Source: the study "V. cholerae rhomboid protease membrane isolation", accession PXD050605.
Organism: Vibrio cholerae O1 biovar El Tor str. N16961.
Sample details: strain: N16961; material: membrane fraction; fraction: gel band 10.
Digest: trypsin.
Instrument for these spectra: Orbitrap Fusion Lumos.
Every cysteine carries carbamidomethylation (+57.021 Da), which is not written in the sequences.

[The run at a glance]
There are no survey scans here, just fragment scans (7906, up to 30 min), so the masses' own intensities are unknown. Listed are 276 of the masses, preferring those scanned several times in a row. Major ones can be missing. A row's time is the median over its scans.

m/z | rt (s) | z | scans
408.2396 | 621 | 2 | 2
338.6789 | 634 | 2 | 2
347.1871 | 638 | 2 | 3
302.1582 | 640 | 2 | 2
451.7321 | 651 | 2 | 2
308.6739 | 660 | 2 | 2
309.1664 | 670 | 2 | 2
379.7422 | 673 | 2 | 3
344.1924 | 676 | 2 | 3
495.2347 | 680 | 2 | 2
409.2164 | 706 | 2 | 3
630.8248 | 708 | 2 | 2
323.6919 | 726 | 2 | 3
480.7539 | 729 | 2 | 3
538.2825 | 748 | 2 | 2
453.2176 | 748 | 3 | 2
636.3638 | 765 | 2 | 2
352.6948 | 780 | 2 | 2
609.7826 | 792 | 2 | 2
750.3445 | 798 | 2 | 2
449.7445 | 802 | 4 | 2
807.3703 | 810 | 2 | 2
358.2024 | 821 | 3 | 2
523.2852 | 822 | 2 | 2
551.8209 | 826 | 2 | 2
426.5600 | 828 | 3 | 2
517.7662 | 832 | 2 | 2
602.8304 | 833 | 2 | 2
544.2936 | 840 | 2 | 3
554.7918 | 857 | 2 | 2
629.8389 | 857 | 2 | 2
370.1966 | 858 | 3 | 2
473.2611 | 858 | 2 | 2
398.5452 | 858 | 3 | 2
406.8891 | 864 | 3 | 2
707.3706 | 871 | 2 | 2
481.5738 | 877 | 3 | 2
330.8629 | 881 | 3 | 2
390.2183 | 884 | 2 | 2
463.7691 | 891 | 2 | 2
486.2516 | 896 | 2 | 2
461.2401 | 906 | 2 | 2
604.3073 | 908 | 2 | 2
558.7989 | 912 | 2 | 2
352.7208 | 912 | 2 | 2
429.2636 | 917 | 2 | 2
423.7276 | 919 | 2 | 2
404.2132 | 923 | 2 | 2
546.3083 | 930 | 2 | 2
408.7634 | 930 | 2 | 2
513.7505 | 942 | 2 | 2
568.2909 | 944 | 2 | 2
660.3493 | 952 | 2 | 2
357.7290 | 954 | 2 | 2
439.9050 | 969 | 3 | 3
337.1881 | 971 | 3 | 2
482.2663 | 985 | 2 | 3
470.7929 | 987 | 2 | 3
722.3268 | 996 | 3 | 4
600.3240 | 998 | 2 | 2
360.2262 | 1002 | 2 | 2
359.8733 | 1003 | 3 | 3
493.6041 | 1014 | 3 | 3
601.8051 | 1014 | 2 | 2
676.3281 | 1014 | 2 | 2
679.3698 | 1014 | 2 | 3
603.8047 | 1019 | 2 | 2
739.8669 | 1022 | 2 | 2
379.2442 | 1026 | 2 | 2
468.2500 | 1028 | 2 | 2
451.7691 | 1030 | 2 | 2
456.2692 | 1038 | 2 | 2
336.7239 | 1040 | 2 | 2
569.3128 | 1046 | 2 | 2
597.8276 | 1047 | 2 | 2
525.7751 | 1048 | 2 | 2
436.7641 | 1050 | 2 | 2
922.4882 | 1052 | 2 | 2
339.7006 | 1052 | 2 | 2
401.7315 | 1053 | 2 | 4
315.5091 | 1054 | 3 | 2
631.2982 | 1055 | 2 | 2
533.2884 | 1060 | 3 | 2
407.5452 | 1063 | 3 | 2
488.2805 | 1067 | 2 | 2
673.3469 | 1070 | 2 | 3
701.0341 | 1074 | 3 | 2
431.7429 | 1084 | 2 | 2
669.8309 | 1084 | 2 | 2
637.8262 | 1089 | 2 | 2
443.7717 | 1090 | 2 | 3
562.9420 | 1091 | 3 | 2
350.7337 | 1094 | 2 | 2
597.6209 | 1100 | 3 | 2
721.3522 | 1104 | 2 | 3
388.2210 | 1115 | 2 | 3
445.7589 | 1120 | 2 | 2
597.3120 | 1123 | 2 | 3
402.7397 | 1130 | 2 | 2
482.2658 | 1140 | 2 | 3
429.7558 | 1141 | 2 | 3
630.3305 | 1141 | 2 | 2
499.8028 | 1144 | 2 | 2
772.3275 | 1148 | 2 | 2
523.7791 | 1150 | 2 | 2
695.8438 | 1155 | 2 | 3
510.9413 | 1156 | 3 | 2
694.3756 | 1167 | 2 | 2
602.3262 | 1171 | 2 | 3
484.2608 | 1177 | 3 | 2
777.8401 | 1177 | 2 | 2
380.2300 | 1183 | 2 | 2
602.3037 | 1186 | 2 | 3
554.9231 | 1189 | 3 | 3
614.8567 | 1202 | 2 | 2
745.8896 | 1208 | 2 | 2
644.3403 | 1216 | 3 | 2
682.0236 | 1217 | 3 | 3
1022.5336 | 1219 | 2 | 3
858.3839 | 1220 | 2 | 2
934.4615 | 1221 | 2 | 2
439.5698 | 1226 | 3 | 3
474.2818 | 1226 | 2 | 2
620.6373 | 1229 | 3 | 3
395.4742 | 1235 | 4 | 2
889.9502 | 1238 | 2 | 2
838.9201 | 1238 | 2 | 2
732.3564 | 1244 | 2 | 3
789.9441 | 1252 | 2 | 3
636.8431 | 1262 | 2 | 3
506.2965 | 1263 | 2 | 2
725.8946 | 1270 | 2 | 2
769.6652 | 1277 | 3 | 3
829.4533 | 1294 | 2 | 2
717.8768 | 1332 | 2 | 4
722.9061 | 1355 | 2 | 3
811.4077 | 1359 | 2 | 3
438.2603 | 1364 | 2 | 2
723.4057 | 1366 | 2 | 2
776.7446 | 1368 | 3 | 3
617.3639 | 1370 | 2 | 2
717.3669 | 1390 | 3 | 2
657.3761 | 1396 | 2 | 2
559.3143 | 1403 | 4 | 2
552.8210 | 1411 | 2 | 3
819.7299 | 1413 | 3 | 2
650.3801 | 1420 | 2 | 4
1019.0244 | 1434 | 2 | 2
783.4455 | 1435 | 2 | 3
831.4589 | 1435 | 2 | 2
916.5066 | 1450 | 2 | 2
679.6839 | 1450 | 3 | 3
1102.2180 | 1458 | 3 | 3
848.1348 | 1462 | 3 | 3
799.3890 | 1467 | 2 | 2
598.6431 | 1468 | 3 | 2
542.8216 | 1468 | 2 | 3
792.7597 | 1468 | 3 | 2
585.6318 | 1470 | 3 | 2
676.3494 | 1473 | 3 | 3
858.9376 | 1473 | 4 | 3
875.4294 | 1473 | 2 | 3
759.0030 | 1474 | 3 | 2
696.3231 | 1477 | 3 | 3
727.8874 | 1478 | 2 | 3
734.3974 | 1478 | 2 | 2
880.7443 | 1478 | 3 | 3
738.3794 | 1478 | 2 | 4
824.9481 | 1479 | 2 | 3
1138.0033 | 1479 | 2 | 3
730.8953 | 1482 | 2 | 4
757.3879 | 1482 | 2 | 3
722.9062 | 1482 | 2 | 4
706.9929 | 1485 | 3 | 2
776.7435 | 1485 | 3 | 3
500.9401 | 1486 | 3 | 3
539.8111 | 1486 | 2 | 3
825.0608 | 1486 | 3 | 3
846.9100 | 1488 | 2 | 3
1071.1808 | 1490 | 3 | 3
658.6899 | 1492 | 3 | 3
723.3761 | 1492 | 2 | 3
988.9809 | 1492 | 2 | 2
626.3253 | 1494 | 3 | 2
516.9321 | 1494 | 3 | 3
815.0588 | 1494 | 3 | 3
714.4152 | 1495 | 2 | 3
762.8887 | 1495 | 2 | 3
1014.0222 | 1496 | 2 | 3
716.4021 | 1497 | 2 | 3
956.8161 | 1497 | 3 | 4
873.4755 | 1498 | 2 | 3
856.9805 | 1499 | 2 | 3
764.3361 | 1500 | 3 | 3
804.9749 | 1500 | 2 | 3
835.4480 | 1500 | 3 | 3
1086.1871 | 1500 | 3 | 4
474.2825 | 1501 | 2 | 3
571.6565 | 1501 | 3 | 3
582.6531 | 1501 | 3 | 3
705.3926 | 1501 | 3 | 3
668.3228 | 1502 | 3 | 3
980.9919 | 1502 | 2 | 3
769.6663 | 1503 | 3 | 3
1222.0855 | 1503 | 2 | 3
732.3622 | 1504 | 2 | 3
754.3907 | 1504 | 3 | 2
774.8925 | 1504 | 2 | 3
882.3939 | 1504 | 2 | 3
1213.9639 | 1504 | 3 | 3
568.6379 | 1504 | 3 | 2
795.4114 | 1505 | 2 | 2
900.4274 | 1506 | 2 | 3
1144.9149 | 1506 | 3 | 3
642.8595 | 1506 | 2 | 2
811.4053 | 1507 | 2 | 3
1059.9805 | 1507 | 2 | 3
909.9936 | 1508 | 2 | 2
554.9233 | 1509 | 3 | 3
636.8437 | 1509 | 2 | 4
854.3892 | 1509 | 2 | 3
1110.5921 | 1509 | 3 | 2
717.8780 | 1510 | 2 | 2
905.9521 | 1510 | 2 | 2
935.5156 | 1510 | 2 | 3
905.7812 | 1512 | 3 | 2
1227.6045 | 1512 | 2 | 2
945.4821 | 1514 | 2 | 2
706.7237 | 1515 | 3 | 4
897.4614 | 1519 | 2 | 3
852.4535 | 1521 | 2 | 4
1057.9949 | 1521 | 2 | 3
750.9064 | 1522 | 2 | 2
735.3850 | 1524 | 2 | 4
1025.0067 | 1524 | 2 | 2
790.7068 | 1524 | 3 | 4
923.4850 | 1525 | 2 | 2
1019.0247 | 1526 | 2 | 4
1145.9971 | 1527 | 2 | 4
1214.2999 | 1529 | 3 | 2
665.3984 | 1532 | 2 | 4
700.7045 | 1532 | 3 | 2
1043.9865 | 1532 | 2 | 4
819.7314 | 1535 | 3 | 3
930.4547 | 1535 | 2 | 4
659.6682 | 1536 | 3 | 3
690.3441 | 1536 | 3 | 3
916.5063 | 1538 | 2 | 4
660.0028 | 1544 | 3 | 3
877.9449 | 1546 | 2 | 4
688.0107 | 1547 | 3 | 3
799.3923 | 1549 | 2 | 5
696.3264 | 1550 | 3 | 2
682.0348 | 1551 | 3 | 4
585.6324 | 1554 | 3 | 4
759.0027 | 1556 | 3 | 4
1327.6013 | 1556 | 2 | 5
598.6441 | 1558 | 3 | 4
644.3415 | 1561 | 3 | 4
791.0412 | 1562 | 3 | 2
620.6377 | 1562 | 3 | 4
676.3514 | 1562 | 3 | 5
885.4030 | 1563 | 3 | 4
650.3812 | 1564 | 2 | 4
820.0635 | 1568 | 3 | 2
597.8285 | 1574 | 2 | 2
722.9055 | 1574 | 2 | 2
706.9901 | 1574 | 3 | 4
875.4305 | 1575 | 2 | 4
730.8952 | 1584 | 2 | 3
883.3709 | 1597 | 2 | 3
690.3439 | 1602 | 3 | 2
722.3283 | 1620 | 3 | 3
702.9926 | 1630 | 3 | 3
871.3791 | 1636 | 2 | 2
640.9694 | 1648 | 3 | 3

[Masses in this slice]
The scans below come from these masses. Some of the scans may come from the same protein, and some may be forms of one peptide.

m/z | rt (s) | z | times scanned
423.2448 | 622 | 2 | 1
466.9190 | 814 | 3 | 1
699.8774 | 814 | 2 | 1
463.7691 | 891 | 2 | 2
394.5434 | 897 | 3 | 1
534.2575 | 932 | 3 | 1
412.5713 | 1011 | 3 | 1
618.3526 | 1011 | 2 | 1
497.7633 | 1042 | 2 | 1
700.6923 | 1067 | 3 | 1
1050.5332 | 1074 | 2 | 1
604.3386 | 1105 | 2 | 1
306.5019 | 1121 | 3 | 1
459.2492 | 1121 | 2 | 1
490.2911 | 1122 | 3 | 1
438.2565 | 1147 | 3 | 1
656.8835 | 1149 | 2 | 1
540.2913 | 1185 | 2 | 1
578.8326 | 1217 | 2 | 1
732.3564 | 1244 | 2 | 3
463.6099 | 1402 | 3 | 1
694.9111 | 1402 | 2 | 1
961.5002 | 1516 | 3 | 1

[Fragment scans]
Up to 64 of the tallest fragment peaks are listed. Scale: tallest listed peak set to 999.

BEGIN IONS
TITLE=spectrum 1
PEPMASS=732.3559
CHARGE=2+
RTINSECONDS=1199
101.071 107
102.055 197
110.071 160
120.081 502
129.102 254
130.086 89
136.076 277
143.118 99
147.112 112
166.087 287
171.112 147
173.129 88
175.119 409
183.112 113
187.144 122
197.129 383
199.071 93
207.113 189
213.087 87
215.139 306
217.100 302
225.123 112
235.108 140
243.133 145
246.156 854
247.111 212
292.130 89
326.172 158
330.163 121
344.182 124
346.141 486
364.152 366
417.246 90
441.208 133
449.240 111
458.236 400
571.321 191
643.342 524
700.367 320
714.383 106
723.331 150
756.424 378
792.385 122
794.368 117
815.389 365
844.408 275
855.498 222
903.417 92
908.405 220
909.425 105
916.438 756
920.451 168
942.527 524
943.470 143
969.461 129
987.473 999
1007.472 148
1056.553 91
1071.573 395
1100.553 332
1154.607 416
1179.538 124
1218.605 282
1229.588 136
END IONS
Fragment ions: {"175.119": "y1", "246.156": "y2", "458.236": "y4", "571.321": "y5", "700.367": "y6", "815.389": "y7", "916.438": "y8", "987.473": "y9", "1100.553": "y10", "235.108": "b2", "364.152": "b3", "441.208": "y4-NH3", "969.461": "y9-H2O", "217.100": "b2-H2O", "346.141": "b3-H2O", "207.113": "a2", "213.087": "PD internal", "215.139": "EI-CO internal", "225.123": "EI-H2O internal", "243.133": "EI internal", "326.172": "IPD internal", "102.055": "imm E", "120.081": "imm F"}
Sequence: FSEIATDEIPDAR - very strong

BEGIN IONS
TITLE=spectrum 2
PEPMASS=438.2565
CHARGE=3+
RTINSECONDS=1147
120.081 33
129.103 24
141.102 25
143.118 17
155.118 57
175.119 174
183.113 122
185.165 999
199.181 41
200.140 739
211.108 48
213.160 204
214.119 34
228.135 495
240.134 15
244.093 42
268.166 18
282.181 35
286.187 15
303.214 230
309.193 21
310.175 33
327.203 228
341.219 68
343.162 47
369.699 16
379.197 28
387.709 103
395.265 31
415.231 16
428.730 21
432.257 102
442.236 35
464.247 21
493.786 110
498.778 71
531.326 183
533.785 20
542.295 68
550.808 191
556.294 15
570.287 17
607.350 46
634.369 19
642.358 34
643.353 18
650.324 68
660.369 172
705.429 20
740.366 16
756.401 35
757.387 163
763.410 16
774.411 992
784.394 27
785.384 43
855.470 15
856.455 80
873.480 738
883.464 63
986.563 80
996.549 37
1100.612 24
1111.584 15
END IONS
Fragment ions: {"175.119": "y1", "303.214": "y2", "432.257": "y3", "531.326": "y4", "660.369": "y5", "774.411": "y6", "387.709": "y6²⁺", "873.480": "y7", "986.563": "y8", "493.786": "y8²⁺", "1100.612": "y9", "550.808": "y9²⁺", "607.350": "y10²⁺", "213.160": "b2", "327.203": "b3", "286.187": "y2-NH3", "415.231": "y3-NH3", "642.358": "y5-H2O", "756.401": "y6-H2O", "757.387": "y6-NH3", "379.197": "y6-NH3²⁺", "855.470": "y7-H2O", "856.455": "y7-NH3", "428.730": "y7-NH3²⁺", "542.295": "y9-NH3²⁺", "309.193": "b3-H2O", "310.175": "b3-NH3", "185.165": "a2", "200.140": "IN-CO internal", "214.119": "VN internal", "228.135": "IN internal", "244.093": "NE internal", "341.219": "INL internal", "343.162": "VNE internal"}
Sequence: VINLVNEVEKR - very strong

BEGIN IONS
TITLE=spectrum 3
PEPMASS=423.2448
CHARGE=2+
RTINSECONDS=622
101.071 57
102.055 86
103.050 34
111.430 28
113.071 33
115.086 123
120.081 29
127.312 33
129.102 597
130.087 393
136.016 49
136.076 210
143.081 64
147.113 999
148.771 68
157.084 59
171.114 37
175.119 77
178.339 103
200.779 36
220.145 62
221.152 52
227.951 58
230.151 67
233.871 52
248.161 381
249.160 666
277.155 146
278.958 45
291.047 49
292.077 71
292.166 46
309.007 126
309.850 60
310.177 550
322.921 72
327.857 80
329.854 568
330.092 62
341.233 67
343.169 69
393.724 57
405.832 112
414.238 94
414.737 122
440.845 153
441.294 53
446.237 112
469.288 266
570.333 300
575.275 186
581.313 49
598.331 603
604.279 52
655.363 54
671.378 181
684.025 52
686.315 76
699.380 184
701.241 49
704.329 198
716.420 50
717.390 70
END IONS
Fragment ions: {"147.113": "y1", "248.161": "y2", "341.233": "b3", "469.288": "b4", "598.331": "b5", "699.380": "b6", "129.102": "y1-H2O", "130.087": "y1-NH3", "230.151": "y2-H2O", "671.378": "y6-H2O", "441.294": "a4", "570.333": "a5", "414.238": "p-H2O²⁺", "414.737": "p-NH3²⁺", "101.071": "imm Q", "102.055": "imm E"}
Sequence: RLAQETK - weak

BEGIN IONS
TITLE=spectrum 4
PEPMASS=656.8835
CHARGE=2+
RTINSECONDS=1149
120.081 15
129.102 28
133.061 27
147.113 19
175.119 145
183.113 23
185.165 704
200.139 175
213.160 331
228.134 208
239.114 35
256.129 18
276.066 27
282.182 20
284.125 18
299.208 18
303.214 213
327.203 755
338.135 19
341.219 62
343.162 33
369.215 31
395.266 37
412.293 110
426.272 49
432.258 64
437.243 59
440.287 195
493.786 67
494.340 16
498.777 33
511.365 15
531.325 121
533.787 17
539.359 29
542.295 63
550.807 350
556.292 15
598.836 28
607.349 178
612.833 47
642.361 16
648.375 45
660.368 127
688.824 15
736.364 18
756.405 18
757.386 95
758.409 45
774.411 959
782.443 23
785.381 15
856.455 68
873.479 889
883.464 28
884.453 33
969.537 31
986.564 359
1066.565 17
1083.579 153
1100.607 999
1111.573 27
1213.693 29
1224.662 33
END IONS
The same neutral mass as scan 2, in a different charge state and at about the same time. Shared peaks include that scan's y5, y6, y7, y8, y8²⁺, y9, y9²⁺ and y10²⁺.
Fragment ions: {"175.119": "y1", "303.214": "y2", "432.258": "y3", "531.325": "y4", "660.368": "y5", "774.411": "y6", "873.479": "y7", "437.243": "y7²⁺", "986.564": "y8", "493.786": "y8²⁺", "1100.607": "y9", "550.807": "y9²⁺", "1213.693": "y10", "607.349": "y10²⁺", "213.160": "b2", "327.203": "b3", "440.287": "b4", "539.359": "b5", "782.443": "b7", "642.361": "y5-H2O", "756.405": "y6-H2O", "757.386": "y6-NH3", "856.455": "y7-NH3", "969.537": "y8-NH3", "1083.579": "y9-NH3", "542.295": "y9-NH3²⁺", "598.836": "y10-NH3²⁺", "185.165": "a2", "299.208": "a3", "412.293": "a4", "511.365": "a5", "648.375": "p-NH3²⁺", "200.139": "IN-CO internal", "228.134": "IN internal", "341.219": "INL internal", "343.162": "VNE internal"}
Sequence: VINLVNEVEKR - very strong

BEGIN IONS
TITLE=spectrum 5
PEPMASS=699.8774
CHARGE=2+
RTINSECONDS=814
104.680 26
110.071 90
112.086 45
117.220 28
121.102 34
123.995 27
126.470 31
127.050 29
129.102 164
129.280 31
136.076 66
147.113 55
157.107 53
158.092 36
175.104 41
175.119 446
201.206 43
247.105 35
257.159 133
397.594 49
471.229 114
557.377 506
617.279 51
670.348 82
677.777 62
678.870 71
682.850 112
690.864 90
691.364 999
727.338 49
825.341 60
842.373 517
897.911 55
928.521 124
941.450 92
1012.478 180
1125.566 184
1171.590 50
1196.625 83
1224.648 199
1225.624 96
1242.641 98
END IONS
Fragment ions: {"175.119": "y1", "557.377": "y5", "928.521": "y8", "1171.590": "y10", "1242.641": "y11", "471.229": "b4", "727.338": "b6", "842.373": "b7", "941.450": "b8", "1012.478": "b9", "1125.566": "b10", "1224.648": "b11", "157.107": "y1-H2O", "158.092": "y1-NH3", "257.159": "y2-NH3", "1225.624": "y11-NH3", "825.341": "b7-NH3", "690.864": "p-H2O²⁺", "691.364": "p-NH3²⁺", "112.086": "imm R-NH3"}
Sequence: RANEQQDVAIVR - very strong

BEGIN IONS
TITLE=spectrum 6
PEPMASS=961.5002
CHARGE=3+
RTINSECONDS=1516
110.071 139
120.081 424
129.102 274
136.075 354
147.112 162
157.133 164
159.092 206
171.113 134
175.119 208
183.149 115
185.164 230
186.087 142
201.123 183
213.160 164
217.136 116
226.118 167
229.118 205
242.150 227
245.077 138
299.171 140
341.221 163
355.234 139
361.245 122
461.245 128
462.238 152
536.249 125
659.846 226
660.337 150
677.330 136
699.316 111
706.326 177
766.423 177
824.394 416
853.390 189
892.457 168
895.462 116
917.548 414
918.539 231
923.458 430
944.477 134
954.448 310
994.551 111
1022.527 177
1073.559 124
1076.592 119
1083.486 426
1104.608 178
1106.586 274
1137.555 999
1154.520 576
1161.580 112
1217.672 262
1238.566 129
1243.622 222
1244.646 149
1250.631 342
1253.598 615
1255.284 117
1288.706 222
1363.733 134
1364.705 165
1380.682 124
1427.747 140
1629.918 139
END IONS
Fragment ions: {"175.119": "y1", "461.245": "y4", "706.326": "y6", "853.390": "y7", "954.448": "y8", "1083.486": "y9", "1154.520": "y10", "1253.598": "y11", "213.160": "b2", "1104.608": "b11", "1217.672": "b12", "1288.706": "b13", "1629.918": "b17", "824.394": "y16-H2O²⁺", "185.164": "a2", "242.150": "IAG internal", "110.071": "imm H", "120.081": "imm F"}
Sequence: VLPITIHGDSAIAGQGVVAETFNMSQAR - strong

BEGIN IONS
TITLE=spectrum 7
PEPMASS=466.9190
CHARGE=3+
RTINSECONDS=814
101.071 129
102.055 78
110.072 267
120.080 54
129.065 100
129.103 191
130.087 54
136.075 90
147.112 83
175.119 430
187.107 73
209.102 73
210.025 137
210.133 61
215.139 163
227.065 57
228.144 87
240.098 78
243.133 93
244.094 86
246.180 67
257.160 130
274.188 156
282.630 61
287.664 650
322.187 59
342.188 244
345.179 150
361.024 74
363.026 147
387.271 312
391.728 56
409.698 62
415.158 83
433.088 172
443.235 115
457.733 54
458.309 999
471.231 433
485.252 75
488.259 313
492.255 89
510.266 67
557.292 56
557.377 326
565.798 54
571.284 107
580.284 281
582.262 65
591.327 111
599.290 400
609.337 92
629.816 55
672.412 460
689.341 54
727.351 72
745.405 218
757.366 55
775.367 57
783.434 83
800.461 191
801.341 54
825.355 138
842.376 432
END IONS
The same neutral mass as scan 5, at another charge and at about the same time. Shared peaks include scan 5's b4, b6, b7, y1 and y5.
Fragment ions: {"175.119": "y1", "274.188": "y2", "387.271": "y3", "458.309": "y4", "557.377": "y5", "800.461": "y7", "228.144": "b2", "342.188": "b3", "471.231": "b4", "599.290": "b5", "727.351": "b6", "842.376": "b7", "257.160": "y2-NH3", "783.434": "y7-NH3", "391.728": "y7-H2O²⁺", "210.133": "b2-H2O", "582.262": "b5-NH3", "825.355": "b7-NH3", "443.235": "a4", "244.094": "NE internal", "101.071": "imm Q", "102.055": "imm E"}
Sequence: RANEQQDVAIVR - very strong

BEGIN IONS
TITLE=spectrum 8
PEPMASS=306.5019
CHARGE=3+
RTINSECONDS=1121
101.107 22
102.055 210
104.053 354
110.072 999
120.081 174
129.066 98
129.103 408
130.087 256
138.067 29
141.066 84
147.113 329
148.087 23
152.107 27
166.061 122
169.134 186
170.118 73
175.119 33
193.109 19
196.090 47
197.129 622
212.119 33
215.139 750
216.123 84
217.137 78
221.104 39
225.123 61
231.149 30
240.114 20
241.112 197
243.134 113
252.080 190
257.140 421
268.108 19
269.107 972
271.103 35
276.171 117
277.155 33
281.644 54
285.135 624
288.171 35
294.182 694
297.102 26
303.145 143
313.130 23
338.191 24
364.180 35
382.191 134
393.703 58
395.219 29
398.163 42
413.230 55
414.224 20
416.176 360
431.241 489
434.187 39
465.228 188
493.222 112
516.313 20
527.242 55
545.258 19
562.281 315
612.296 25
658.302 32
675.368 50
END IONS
Fragment ions: {"147.113": "y1", "294.182": "y2", "431.241": "y3", "216.123": "y3²⁺", "562.281": "y4", "281.644": "y4²⁺", "675.368": "y5", "243.134": "b2", "129.103": "y1-H2O", "130.087": "y1-NH3", "276.171": "y2-H2O", "277.155": "y2-NH3", "413.230": "y3-H2O", "545.258": "y4-NH3", "393.703": "y6-H2O²⁺", "225.123": "b2-H2O", "215.139": "a2", "241.112": "MH-CO internal", "257.140": "HF-CO internal", "269.107": "MH internal", "285.135": "HF internal", "382.191": "LMH internal", "416.176": "MHF internal", "101.107": "imm K", "102.055": "imm E", "104.053": "imm M", "110.072": "imm H", "120.081": "imm F"}
Sequence: IELMHFK - very strong

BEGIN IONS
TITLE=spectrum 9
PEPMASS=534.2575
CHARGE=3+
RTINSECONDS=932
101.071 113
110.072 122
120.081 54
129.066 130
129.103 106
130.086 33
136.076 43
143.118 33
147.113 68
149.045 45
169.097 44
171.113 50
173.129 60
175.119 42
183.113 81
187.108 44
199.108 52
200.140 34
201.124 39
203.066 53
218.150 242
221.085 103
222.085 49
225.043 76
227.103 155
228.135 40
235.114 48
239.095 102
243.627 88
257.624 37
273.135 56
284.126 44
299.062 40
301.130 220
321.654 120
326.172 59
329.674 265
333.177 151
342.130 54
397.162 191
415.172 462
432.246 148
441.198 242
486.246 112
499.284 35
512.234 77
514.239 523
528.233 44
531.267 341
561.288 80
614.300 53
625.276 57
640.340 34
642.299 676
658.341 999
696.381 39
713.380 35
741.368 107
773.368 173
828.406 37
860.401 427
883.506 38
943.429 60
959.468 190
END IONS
Fragment ions: {"147.113": "y1", "218.150": "y2", "333.177": "y3", "432.246": "y4", "561.288": "y5", "658.341": "y6", "329.674": "y6²⁺", "773.368": "y7", "860.401": "y8", "959.468": "y9", "301.130": "b2", "415.172": "b3", "514.239": "b4", "257.624": "b4²⁺", "642.299": "b5", "321.654": "b5²⁺", "741.368": "b6", "828.406": "b7", "943.429": "b8", "129.103": "y1-H2O", "130.086": "y1-NH3", "200.140": "y2-H2O", "201.124": "y2-NH3", "397.162": "b3-H2O", "625.276": "b5-NH3", "512.234": "b9-NH3²⁺", "273.135": "a2", "486.246": "a4", "169.097": "VS-H2O internal", "187.108": "VS internal", "199.108": "PE-CO internal", "203.066": "SD internal", "227.103": "PE internal", "228.135": "VQ internal", "326.172": "PEV internal", "342.130": "DPE internal", "441.198": "DPEV internal", "101.071": "imm Q", "110.072": "imm H", "136.076": "imm Y"}
Sequence: HYNVQVSDPEVDAK - very strong

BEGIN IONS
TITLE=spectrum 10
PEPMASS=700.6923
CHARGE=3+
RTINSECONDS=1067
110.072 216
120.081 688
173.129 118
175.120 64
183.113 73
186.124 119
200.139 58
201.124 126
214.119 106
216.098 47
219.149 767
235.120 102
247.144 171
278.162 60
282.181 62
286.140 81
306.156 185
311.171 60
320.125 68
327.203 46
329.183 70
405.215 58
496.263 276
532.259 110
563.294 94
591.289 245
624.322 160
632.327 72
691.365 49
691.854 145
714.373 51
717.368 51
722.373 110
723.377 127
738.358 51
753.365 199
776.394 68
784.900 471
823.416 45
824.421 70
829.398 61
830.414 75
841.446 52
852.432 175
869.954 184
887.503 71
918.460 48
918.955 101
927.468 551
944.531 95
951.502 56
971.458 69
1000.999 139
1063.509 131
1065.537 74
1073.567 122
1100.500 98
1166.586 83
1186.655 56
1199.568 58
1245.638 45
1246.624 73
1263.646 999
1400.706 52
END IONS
Fragment ions: {"175.120": "y1", "496.263": "y4", "624.322": "y5", "753.365": "y6", "852.432": "y7", "951.502": "y8", "1065.537": "y9", "1166.586": "y10", "1263.646": "y11", "632.327": "y11²⁺", "1400.706": "y12", "784.900": "y14²⁺", "841.446": "y15²⁺", "869.954": "y16²⁺", "927.468": "y17²⁺", "1000.999": "y18²⁺", "247.144": "b2", "1245.638": "y11-H2O", "1246.624": "y11-NH3", "691.854": "y12-H2O²⁺", "776.394": "y14-NH3²⁺", "918.460": "y17-H2O²⁺", "918.955": "y17-NH3²⁺", "219.149": "a2", "186.124": "NV-CO internal", "214.119": "NV internal", "216.098": "TN internal", "235.120": "HP internal", "282.181": "LPA internal", "286.140": "DGL internal", "306.156": "PAH internal", "320.125": "FDG internal", "110.072": "imm H", "120.081": "imm F"}
Sequence: VFDGLPAHPTNVVEQPHSR - very strong

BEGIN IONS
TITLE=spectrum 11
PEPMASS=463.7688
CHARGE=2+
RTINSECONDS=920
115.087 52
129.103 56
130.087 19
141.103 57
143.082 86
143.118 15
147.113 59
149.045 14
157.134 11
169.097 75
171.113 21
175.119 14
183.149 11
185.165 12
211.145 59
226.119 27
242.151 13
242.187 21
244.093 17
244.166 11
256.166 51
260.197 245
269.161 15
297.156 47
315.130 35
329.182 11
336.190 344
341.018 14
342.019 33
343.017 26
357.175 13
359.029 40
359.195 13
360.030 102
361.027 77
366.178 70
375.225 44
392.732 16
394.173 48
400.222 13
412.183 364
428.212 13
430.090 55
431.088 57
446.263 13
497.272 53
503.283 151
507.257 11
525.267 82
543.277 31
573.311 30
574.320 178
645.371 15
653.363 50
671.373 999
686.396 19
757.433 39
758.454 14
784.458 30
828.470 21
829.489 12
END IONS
Fragment ions: {"147.113": "y1", "260.197": "y2", "375.225": "y3", "446.263": "y4", "503.283": "y5", "574.320": "y6", "671.373": "y7", "336.190": "y7²⁺", "784.458": "y8", "392.732": "y8²⁺", "143.082": "b2", "256.166": "b3", "129.103": "y1-H2O", "130.087": "y1-NH3", "242.187": "y2-H2O", "653.363": "y7-H2O", "115.087": "a2", "141.103": "PA-CO internal", "169.097": "PA internal", "183.149": "IP-CO internal", "211.145": "IP internal", "226.119": "PAG internal", "244.093": "GAD internal", "297.156": "PAGA internal", "315.130": "AGAD internal", "357.175": "GADL internal", "412.183": "PAGAD internal", "525.267": "PAGADL internal"}
Sequence: AAIPAGADLK - very strong

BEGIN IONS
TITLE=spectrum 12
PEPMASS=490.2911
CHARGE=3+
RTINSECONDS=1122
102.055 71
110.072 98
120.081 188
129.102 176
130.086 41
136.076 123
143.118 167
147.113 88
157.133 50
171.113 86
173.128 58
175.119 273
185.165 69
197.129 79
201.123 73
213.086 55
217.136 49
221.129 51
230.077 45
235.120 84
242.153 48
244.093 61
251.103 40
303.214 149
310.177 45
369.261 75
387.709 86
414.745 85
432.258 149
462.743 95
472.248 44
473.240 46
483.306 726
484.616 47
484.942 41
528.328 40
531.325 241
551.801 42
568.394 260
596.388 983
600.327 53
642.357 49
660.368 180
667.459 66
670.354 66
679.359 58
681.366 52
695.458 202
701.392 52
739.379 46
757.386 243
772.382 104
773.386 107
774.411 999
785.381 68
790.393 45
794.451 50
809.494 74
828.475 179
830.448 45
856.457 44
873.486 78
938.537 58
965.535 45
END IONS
Compared with scan 4, the neutral mass is about 156.10 Da heavier. The peaks in common include scan 4's y1, y2, y3, y4, y5, y6 and y7. Moved by the same mass: that scan's b2 to 369.261 (b3 here), b3 to 483.306 (b4 here), b4 to 596.388 (b5 here), b5 to 695.458 (b6 here), b7 to 938.537 (b8 here).
Fragment ions: {"175.119": "y1", "303.214": "y2", "432.258": "y3", "531.325": "y4", "660.368": "y5", "774.411": "y6", "387.709": "y6²⁺", "873.486": "y7", "369.261": "b3", "483.306": "b4", "242.153": "b4²⁺", "596.388": "b5", "695.458": "b6", "809.494": "b7", "938.537": "b8", "642.357": "y5-H2O", "757.386": "y6-NH3", "856.457": "y7-NH3", "120.081": "b2-NH3²⁺", "568.394": "a5", "667.459": "a6", "484.616": "p-NH3³⁺", "244.093": "NE internal", "102.055": "imm E"}
Sequence: RVINLVNEVEKR - very strong

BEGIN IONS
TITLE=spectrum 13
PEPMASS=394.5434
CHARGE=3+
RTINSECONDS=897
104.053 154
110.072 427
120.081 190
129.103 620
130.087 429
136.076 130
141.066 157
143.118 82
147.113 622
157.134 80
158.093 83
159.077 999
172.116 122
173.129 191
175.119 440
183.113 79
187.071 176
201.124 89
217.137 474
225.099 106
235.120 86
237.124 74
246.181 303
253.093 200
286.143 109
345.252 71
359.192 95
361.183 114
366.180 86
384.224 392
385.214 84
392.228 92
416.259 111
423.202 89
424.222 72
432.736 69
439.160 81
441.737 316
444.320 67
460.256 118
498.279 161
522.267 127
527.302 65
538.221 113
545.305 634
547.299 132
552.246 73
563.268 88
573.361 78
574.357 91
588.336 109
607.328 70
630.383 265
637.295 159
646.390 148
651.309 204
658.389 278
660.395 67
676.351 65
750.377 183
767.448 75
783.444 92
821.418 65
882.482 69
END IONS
Fragment ions: {"147.113": "y1", "246.181": "y2", "345.252": "y3", "173.129": "y3²⁺", "444.320": "y4", "573.361": "y5", "630.383": "y6", "767.448": "y7", "384.224": "y7²⁺", "882.482": "y8", "441.737": "y8²⁺", "498.279": "y9²⁺", "187.071": "b2", "552.246": "b5", "129.103": "y1-H2O", "130.087": "y1-NH3", "432.736": "y8-H2O²⁺", "159.077": "a2", "225.099": "DH-CO internal", "253.093": "DH internal", "366.180": "LDH internal", "423.202": "LDHG internal", "439.160": "DHGE internal", "110.072": "imm H"}
Sequence: DALDHGEVVVK - very strong

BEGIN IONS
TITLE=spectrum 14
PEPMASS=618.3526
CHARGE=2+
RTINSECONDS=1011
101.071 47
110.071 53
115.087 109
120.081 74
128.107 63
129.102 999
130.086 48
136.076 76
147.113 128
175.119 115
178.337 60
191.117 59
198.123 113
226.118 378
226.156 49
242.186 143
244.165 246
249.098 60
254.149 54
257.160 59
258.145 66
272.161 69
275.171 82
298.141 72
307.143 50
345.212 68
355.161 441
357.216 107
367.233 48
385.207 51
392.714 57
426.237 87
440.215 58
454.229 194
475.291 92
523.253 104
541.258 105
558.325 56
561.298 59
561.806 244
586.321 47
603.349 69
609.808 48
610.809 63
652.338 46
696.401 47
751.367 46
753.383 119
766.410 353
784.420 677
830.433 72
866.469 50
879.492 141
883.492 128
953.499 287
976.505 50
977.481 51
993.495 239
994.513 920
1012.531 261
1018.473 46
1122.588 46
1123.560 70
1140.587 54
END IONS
Fragment ions: {"147.113": "y1", "275.171": "y2", "475.291": "y4", "603.349": "y5", "766.410": "y6", "879.492": "y7", "994.513": "y8", "561.806": "y9²⁺", "242.186": "b2", "357.216": "b3", "129.102": "y1-H2O", "130.086": "y1-NH3", "257.160": "y2-H2O", "258.145": "y2-NH3", "586.321": "y5-NH3", "976.505": "y8-H2O", "977.481": "y8-NH3", "830.433": "b7-H2O", "101.071": "imm Q", "136.076": "imm Y"}
Sequence: LKDIYQSLQK - very strong

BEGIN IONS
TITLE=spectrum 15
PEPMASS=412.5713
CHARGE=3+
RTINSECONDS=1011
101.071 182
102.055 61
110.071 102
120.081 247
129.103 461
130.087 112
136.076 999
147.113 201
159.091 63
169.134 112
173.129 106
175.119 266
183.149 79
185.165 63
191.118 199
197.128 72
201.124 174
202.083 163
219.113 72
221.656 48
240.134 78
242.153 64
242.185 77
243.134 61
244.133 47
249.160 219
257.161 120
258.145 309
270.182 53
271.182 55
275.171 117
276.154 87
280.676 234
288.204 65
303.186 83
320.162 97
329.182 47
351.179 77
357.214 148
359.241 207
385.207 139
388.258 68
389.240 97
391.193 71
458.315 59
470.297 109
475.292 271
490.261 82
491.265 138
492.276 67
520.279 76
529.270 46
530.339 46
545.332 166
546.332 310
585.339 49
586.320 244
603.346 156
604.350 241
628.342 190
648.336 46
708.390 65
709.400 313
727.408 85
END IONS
The same neutral mass as scan 14, at another charge and at about the same time. Recurring here: scan 14's b2, b3, y1, y2, y4 and y5.
Fragment ions: {"147.113": "y1", "275.171": "y2", "388.258": "y3", "475.292": "y4", "603.346": "y5", "242.185": "b2", "357.214": "b3", "470.297": "b4", "129.103": "y1-H2O", "130.087": "y1-NH3", "257.161": "y2-H2O", "258.145": "y2-NH3", "585.339": "y5-H2O", "586.320": "y5-NH3", "329.182": "QSL internal", "520.279": "KDIY internal", "101.071": "imm Q", "136.076": "imm Y"}
Sequence: LKDIYQSLQK - very strong
Probably co-isolated: IYGVLEK (2+), giving y2 276.154, y3 389.240, y5 545.332, b5 546.332, y6 708.390

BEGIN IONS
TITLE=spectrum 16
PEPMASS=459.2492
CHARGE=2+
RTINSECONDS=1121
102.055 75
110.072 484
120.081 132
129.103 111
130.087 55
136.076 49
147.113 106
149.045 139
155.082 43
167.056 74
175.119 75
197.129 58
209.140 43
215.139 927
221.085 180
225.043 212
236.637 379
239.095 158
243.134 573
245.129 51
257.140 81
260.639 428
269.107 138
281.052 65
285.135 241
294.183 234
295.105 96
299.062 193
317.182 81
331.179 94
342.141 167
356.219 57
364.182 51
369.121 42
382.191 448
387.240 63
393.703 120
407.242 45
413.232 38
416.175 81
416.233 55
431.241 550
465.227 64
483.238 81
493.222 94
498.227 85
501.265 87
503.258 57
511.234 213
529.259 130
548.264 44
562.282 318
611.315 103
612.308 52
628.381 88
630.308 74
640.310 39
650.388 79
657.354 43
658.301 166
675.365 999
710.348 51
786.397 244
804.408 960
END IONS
Same neutral mass as scan 8, at another charge and at about the same time. Recurring here: scan 8's b2, y1, y2, y3, y4 and y5.
Fragment ions: {"147.113": "y1", "294.183": "y2", "431.241": "y3", "562.282": "y4", "675.365": "y5", "804.408": "y6", "243.134": "b2", "356.219": "b3", "129.103": "y1-H2O", "130.087": "y1-NH3", "413.232": "y3-H2O", "786.397": "y6-H2O", "393.703": "y6-H2O²⁺", "215.139": "a2", "257.140": "HF-CO internal", "269.107": "MH internal", "285.135": "HF internal", "382.191": "LMH internal", "416.175": "MHF internal", "511.234": "ELMH internal", "529.259": "LMHF internal", "102.055": "imm E", "110.072": "imm H", "120.081": "imm F"}
Sequence: IELMHFK - very strong

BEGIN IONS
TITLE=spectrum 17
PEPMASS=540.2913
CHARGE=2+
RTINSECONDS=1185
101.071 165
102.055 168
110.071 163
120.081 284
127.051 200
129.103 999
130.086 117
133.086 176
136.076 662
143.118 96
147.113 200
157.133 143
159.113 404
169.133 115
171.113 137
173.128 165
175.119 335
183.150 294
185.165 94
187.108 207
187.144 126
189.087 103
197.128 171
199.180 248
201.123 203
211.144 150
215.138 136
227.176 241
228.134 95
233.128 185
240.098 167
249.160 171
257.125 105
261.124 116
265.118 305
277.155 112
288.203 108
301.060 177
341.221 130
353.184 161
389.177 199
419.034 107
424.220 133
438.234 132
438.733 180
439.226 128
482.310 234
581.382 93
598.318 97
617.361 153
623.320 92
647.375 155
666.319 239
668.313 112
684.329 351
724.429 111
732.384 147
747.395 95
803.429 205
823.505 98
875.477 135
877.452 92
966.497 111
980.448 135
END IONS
Fragment ions: {"175.119": "y1", "617.361": "y5", "732.384": "y6", "803.429": "y7", "966.497": "y8", "277.155": "b2", "249.160": "a2", "102.055": "imm E", "136.076": "imm Y"}
Sequence: LYADVLTER - very strong

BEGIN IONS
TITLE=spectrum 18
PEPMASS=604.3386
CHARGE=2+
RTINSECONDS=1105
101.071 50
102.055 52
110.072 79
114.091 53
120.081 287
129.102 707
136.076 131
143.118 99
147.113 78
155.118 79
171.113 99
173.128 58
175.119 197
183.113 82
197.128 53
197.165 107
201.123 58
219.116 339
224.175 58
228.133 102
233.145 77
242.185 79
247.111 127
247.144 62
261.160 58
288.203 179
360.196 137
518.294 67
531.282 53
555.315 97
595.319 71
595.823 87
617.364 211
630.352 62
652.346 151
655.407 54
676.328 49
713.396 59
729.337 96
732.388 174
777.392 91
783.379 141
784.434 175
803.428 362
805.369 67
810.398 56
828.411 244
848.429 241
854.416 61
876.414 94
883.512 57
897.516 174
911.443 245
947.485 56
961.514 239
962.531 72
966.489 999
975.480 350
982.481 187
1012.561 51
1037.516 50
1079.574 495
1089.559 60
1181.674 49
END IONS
Compared with scan 17, this peptide measures about 128.09 Da heavier. Recurring here: scan 17's y1, y5, y6, y7 and y8.
Fragment ions: {"175.119": "y1", "518.294": "y4", "617.364": "y5", "732.388": "y6", "803.428": "y7", "966.489": "y8", "1079.574": "y9", "242.185": "b2", "531.282": "y9-H2O²⁺", "224.175": "b2-H2O", "595.823": "p-NH3²⁺", "102.055": "imm E", "136.076": "imm Y"}
Sequence: KLYADVLTER - very strong
Probably co-isolated: GAVAGAMGISYGR (2+), giving b3 228.133, y5 595.319, y6 652.346, y7 783.379, y8 854.416, y9 911.443, y10 982.481

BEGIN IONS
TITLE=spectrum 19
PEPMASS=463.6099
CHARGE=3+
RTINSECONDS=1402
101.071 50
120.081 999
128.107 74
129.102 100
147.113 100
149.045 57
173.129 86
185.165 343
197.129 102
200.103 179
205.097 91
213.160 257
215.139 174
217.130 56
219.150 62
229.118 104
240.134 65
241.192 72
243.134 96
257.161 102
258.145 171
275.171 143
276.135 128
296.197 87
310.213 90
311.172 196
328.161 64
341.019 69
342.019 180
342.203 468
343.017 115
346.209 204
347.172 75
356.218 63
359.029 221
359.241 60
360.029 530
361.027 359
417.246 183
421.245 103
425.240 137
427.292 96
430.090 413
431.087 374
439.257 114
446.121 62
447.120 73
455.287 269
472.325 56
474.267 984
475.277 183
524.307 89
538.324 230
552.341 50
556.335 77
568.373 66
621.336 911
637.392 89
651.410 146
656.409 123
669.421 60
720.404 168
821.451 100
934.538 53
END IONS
Fragment ions: {"147.113": "y1", "275.171": "y2", "346.209": "y3", "417.246": "y4", "474.267": "y5", "621.336": "y6", "311.172": "y6²⁺", "720.404": "y7", "821.451": "y8", "934.538": "y9", "213.160": "b2", "342.203": "b3", "455.287": "b4", "568.373": "b5", "669.421": "b6", "129.102": "y1-H2O", "257.161": "y2-H2O", "258.145": "y2-NH3", "651.410": "b6-H2O", "185.165": "a2", "427.292": "a4", "197.129": "LT-H2O internal", "200.103": "AQ internal", "205.097": "FG internal", "215.139": "LT internal", "229.118": "VE internal", "243.134": "EI internal", "276.135": "FGA internal", "328.161": "GAAQ internal", "347.172": "FGAA internal", "356.218": "EIL internal", "101.071": "imm Q", "120.081": "imm F"}
Sequence: LVEILTVFGAAQK - very strong

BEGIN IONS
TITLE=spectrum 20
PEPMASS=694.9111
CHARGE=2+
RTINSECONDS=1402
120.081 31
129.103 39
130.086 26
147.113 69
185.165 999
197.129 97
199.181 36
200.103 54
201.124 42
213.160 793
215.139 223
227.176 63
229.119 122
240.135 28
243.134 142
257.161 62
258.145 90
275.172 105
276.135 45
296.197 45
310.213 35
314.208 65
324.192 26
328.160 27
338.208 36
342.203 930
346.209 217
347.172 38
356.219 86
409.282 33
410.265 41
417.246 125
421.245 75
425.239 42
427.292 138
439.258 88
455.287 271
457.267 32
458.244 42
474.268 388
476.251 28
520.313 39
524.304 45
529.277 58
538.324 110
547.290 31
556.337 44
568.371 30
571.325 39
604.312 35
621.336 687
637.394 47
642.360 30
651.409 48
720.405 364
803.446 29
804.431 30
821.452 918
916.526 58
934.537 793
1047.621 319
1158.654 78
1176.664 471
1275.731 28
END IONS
Same neutral mass as scan 19, at another charge and at about the same time. Shared peaks include scan 19's y2, y3, y4, y5, y6, y7, y8 and y9.
Fragment ions: {"147.113": "y1", "275.172": "y2", "346.209": "y3", "417.246": "y4", "474.268": "y5", "621.336": "y6", "720.405": "y7", "821.452": "y8", "934.537": "y9", "1047.621": "y10", "1176.664": "y11", "1275.731": "y12", "213.160": "b2", "342.203": "b3", "455.287": "b4", "568.371": "b5", "129.103": "y1-H2O", "130.086": "y1-NH3", "257.161": "y2-H2O", "258.145": "y2-NH3", "604.312": "y6-NH3", "803.446": "y8-H2O", "804.431": "y8-NH3", "916.526": "y9-H2O", "1158.654": "y11-H2O", "324.192": "b3-H2O", "651.409": "b6-H2O", "185.165": "a2", "314.208": "a3", "427.292": "a4", "197.129": "LT-H2O internal", "199.181": "IL-CO internal", "200.103": "AQ internal", "201.124": "TV internal", "215.139": "LT internal", "227.176": "IL internal", "229.119": "VE internal", "243.134": "EI internal", "276.135": "FGA internal", "328.160": "GAAQ internal", "338.208": "EIL-H2O internal", "347.172": "FGAA internal", "356.219": "EIL internal", "457.267": "EILT internal", "120.081": "imm F"}
Sequence: LVEILTVFGAAQK - very strong

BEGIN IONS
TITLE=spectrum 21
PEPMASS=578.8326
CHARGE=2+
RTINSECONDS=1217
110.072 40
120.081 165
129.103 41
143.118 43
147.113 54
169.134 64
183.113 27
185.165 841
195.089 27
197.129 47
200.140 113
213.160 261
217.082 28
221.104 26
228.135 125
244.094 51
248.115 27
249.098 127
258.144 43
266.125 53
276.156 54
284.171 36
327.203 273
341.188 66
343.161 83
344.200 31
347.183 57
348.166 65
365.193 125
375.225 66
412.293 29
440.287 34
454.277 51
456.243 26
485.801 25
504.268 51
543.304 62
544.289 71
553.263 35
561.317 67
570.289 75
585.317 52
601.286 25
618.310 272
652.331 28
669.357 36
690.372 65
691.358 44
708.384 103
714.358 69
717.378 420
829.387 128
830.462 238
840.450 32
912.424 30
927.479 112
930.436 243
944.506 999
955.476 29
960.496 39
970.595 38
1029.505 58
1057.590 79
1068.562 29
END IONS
Relative to scan 2, this peptide measures about 156.10 Da lighter. Recurring here: that scan's b2 and b3. Moved by the same mass: scan 2's y2 to 147.113 (y1 here), y3 to 276.156 (y2 here), y4 to 375.225 (y3 here), y5 to 504.268 (y4 here), y6 to 618.310 (y5 here).
Fragment ions: {"147.113": "y1", "276.156": "y2", "375.225": "y3", "504.268": "y4", "618.310": "y5", "717.378": "y6", "830.462": "y7", "944.506": "y8", "1057.590": "y9", "213.160": "b2", "327.203": "b3", "440.287": "b4", "129.103": "y1-H2O", "258.144": "y2-H2O", "601.286": "y5-NH3", "927.479": "y8-NH3", "185.165": "a2", "412.293": "a4", "200.140": "IN-CO internal", "228.135": "IN internal", "244.094": "NE internal", "343.161": "VNE internal", "456.243": "LVNE internal"}
Sequence: VINLVNEVEK - very strong
Probably co-isolated: QHVPVFVTDEMIGHK (3+), giving b2 266.125, y2 284.171, b3 365.193, y4 454.277, b5 561.317, y5 585.317, b6 708.384, y6 714.358, y7 829.387, y8 930.436, y9 1029.505

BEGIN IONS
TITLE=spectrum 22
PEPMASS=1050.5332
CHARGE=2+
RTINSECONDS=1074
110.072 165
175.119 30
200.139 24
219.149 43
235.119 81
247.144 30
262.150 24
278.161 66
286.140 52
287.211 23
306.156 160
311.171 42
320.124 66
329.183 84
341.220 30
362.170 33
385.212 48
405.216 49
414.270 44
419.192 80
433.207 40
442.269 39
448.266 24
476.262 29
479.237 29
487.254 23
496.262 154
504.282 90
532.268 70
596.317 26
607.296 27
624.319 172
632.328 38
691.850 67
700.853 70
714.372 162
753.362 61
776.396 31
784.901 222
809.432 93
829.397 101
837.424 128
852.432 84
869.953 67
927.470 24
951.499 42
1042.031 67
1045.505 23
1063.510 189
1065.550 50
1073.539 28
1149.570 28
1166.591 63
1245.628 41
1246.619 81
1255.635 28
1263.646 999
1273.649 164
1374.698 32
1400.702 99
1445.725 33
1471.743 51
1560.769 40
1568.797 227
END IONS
The same neutral mass as scan 10, at another charge and at about the same time. Shared peaks include that scan's y9, y10, y11, y11²⁺, y12, y14²⁺, y16²⁺ and y17²⁺.
Fragment ions: {"175.119": "y1", "262.150": "y2", "496.262": "y4", "624.319": "y5", "753.362": "y6", "852.432": "y7", "951.499": "y8", "1065.550": "y9", "1166.591": "y10", "1263.646": "y11", "632.328": "y11²⁺", "1400.702": "y12", "700.853": "y12²⁺", "1471.743": "y13", "1568.797": "y14", "784.901": "y14²⁺", "869.953": "y16²⁺", "927.470": "y17²⁺", "247.144": "b2", "362.170": "b3", "419.192": "b4", "837.424": "b8", "1149.570": "b11", "479.237": "y4-NH3", "607.296": "y5-NH3", "1245.628": "y11-H2O", "1246.619": "y11-NH3", "691.850": "y12-H2O²⁺", "219.149": "a2", "809.432": "a8", "1042.031": "p-NH3²⁺", "235.119": "HP internal", "286.140": "DGL internal", "306.156": "PAH internal", "320.124": "FDG internal", "433.207": "FDGL internal", "110.072": "imm H"}
Sequence: VFDGLPAHPTNVVEQPHSR - very strong

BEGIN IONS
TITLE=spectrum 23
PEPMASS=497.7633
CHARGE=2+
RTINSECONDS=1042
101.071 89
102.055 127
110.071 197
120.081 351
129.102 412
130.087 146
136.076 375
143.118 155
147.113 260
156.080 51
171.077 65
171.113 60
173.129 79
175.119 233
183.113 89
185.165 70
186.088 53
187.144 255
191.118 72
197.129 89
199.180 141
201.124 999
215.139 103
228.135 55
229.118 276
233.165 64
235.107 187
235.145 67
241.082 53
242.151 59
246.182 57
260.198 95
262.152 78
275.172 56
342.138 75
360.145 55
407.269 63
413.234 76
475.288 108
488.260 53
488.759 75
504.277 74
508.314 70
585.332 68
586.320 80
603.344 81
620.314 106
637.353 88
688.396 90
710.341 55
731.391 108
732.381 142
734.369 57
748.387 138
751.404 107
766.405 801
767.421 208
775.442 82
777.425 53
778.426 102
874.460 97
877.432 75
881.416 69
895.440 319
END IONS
Relative to scan 14, the neutral mass is about 241.18 Da lighter. Recurring here: that scan's y1, y2, y4, y5 and y6.
Fragment ions: {"147.113": "y1", "275.172": "y2", "475.288": "y4", "603.344": "y5", "766.405": "y6", "229.118": "b2", "129.102": "y1-H2O", "130.087": "y1-NH3", "585.332": "y5-H2O", "586.320": "y5-NH3", "201.124": "a2", "488.759": "p-H2O²⁺", "101.071": "imm Q", "136.076": "imm Y"}
Sequence: DIYQSLQK - strong

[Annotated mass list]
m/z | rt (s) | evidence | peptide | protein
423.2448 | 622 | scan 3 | RLAQETK (uncertain) | 2-oxoglutarate dehydrogenase E1 component (Q9KQB3), if the peptide is right
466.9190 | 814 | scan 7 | RANEQQDVAIVR | 2-oxoglutarate dehydrogenase E1 component (Q9KQB3)
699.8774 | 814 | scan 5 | RANEQQDVAIVR | 2-oxoglutarate dehydrogenase E1 component (Q9KQB3)
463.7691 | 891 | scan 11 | AAIPAGADLK | 2-oxoglutarate dehydrogenase E1 component (Q9KQB3)
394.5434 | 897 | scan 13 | DALDHGEVVVK | 2-oxoglutarate dehydrogenase E1 component (Q9KQB3)
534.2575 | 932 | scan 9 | HYNVQVSDPEVDAK | 2-oxoglutarate dehydrogenase E1 component (Q9KQB3)
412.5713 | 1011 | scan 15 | LKDIYQSLQK | 2-oxoglutarate dehydrogenase E1 component (Q9KQB3)
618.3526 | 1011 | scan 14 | LKDIYQSLQK | 2-oxoglutarate dehydrogenase E1 component (Q9KQB3)
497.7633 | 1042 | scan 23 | DIYQSLQK | 2-oxoglutarate dehydrogenase E1 component (Q9KQB3)
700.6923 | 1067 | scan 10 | VFDGLPAHPTNVVEQPHSR | 2-oxoglutarate dehydrogenase E1 component (Q9KQB3)
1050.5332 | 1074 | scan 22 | VFDGLPAHPTNVVEQPHSR | 2-oxoglutarate dehydrogenase E1 component (Q9KQB3)
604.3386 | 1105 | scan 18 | KLYADVLTER | 2-oxoglutarate dehydrogenase E1 component (Q9KQB3)
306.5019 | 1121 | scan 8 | IELMHFK | cheZ
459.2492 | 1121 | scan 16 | IELMHFK | cheZ
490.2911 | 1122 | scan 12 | RVINLVNEVEKR | cheZ
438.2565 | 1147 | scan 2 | VINLVNEVEKR | cheZ
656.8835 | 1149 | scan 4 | VINLVNEVEKR | cheZ
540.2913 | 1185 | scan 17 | LYADVLTER | 2-oxoglutarate dehydrogenase E1 component (Q9KQB3)
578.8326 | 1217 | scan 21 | VINLVNEVEK | cheZ
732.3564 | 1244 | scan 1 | FSEIATDEIPDAR | cheZ
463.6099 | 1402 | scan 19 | LVEILTVFGAAQK | cheZ
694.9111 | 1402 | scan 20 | LVEILTVFGAAQK | cheZ
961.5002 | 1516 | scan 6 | VLPITIHGDSAIAGQGVVAETFNMSQAR | 2-oxoglutarate dehydrogenase E1 component (Q9KQB3)

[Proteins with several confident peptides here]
- Scans 1, 2, 4, 8, 12, 16, 19, 20 and 21: 6 peptides of Protein phosphatase CheZ (cheZ, A5F6J8). These scans cover residues 61-73, 123-129 and 172-196 of its 239 residues.
- Scans 5, 6, 7, 9, 10, 11, 13, 14, 15, 17, 18, 22 and 23: 10 peptides of 2-oxoglutarate dehydrogenase E1 component (VC_2087, Q9KQB3). These scans cover residues 44-62, 76-89, 154-163, 352-379, 488-497, 514-524, 836-847 and 894-903 of its 936 residues. Scan 3 may belong here too.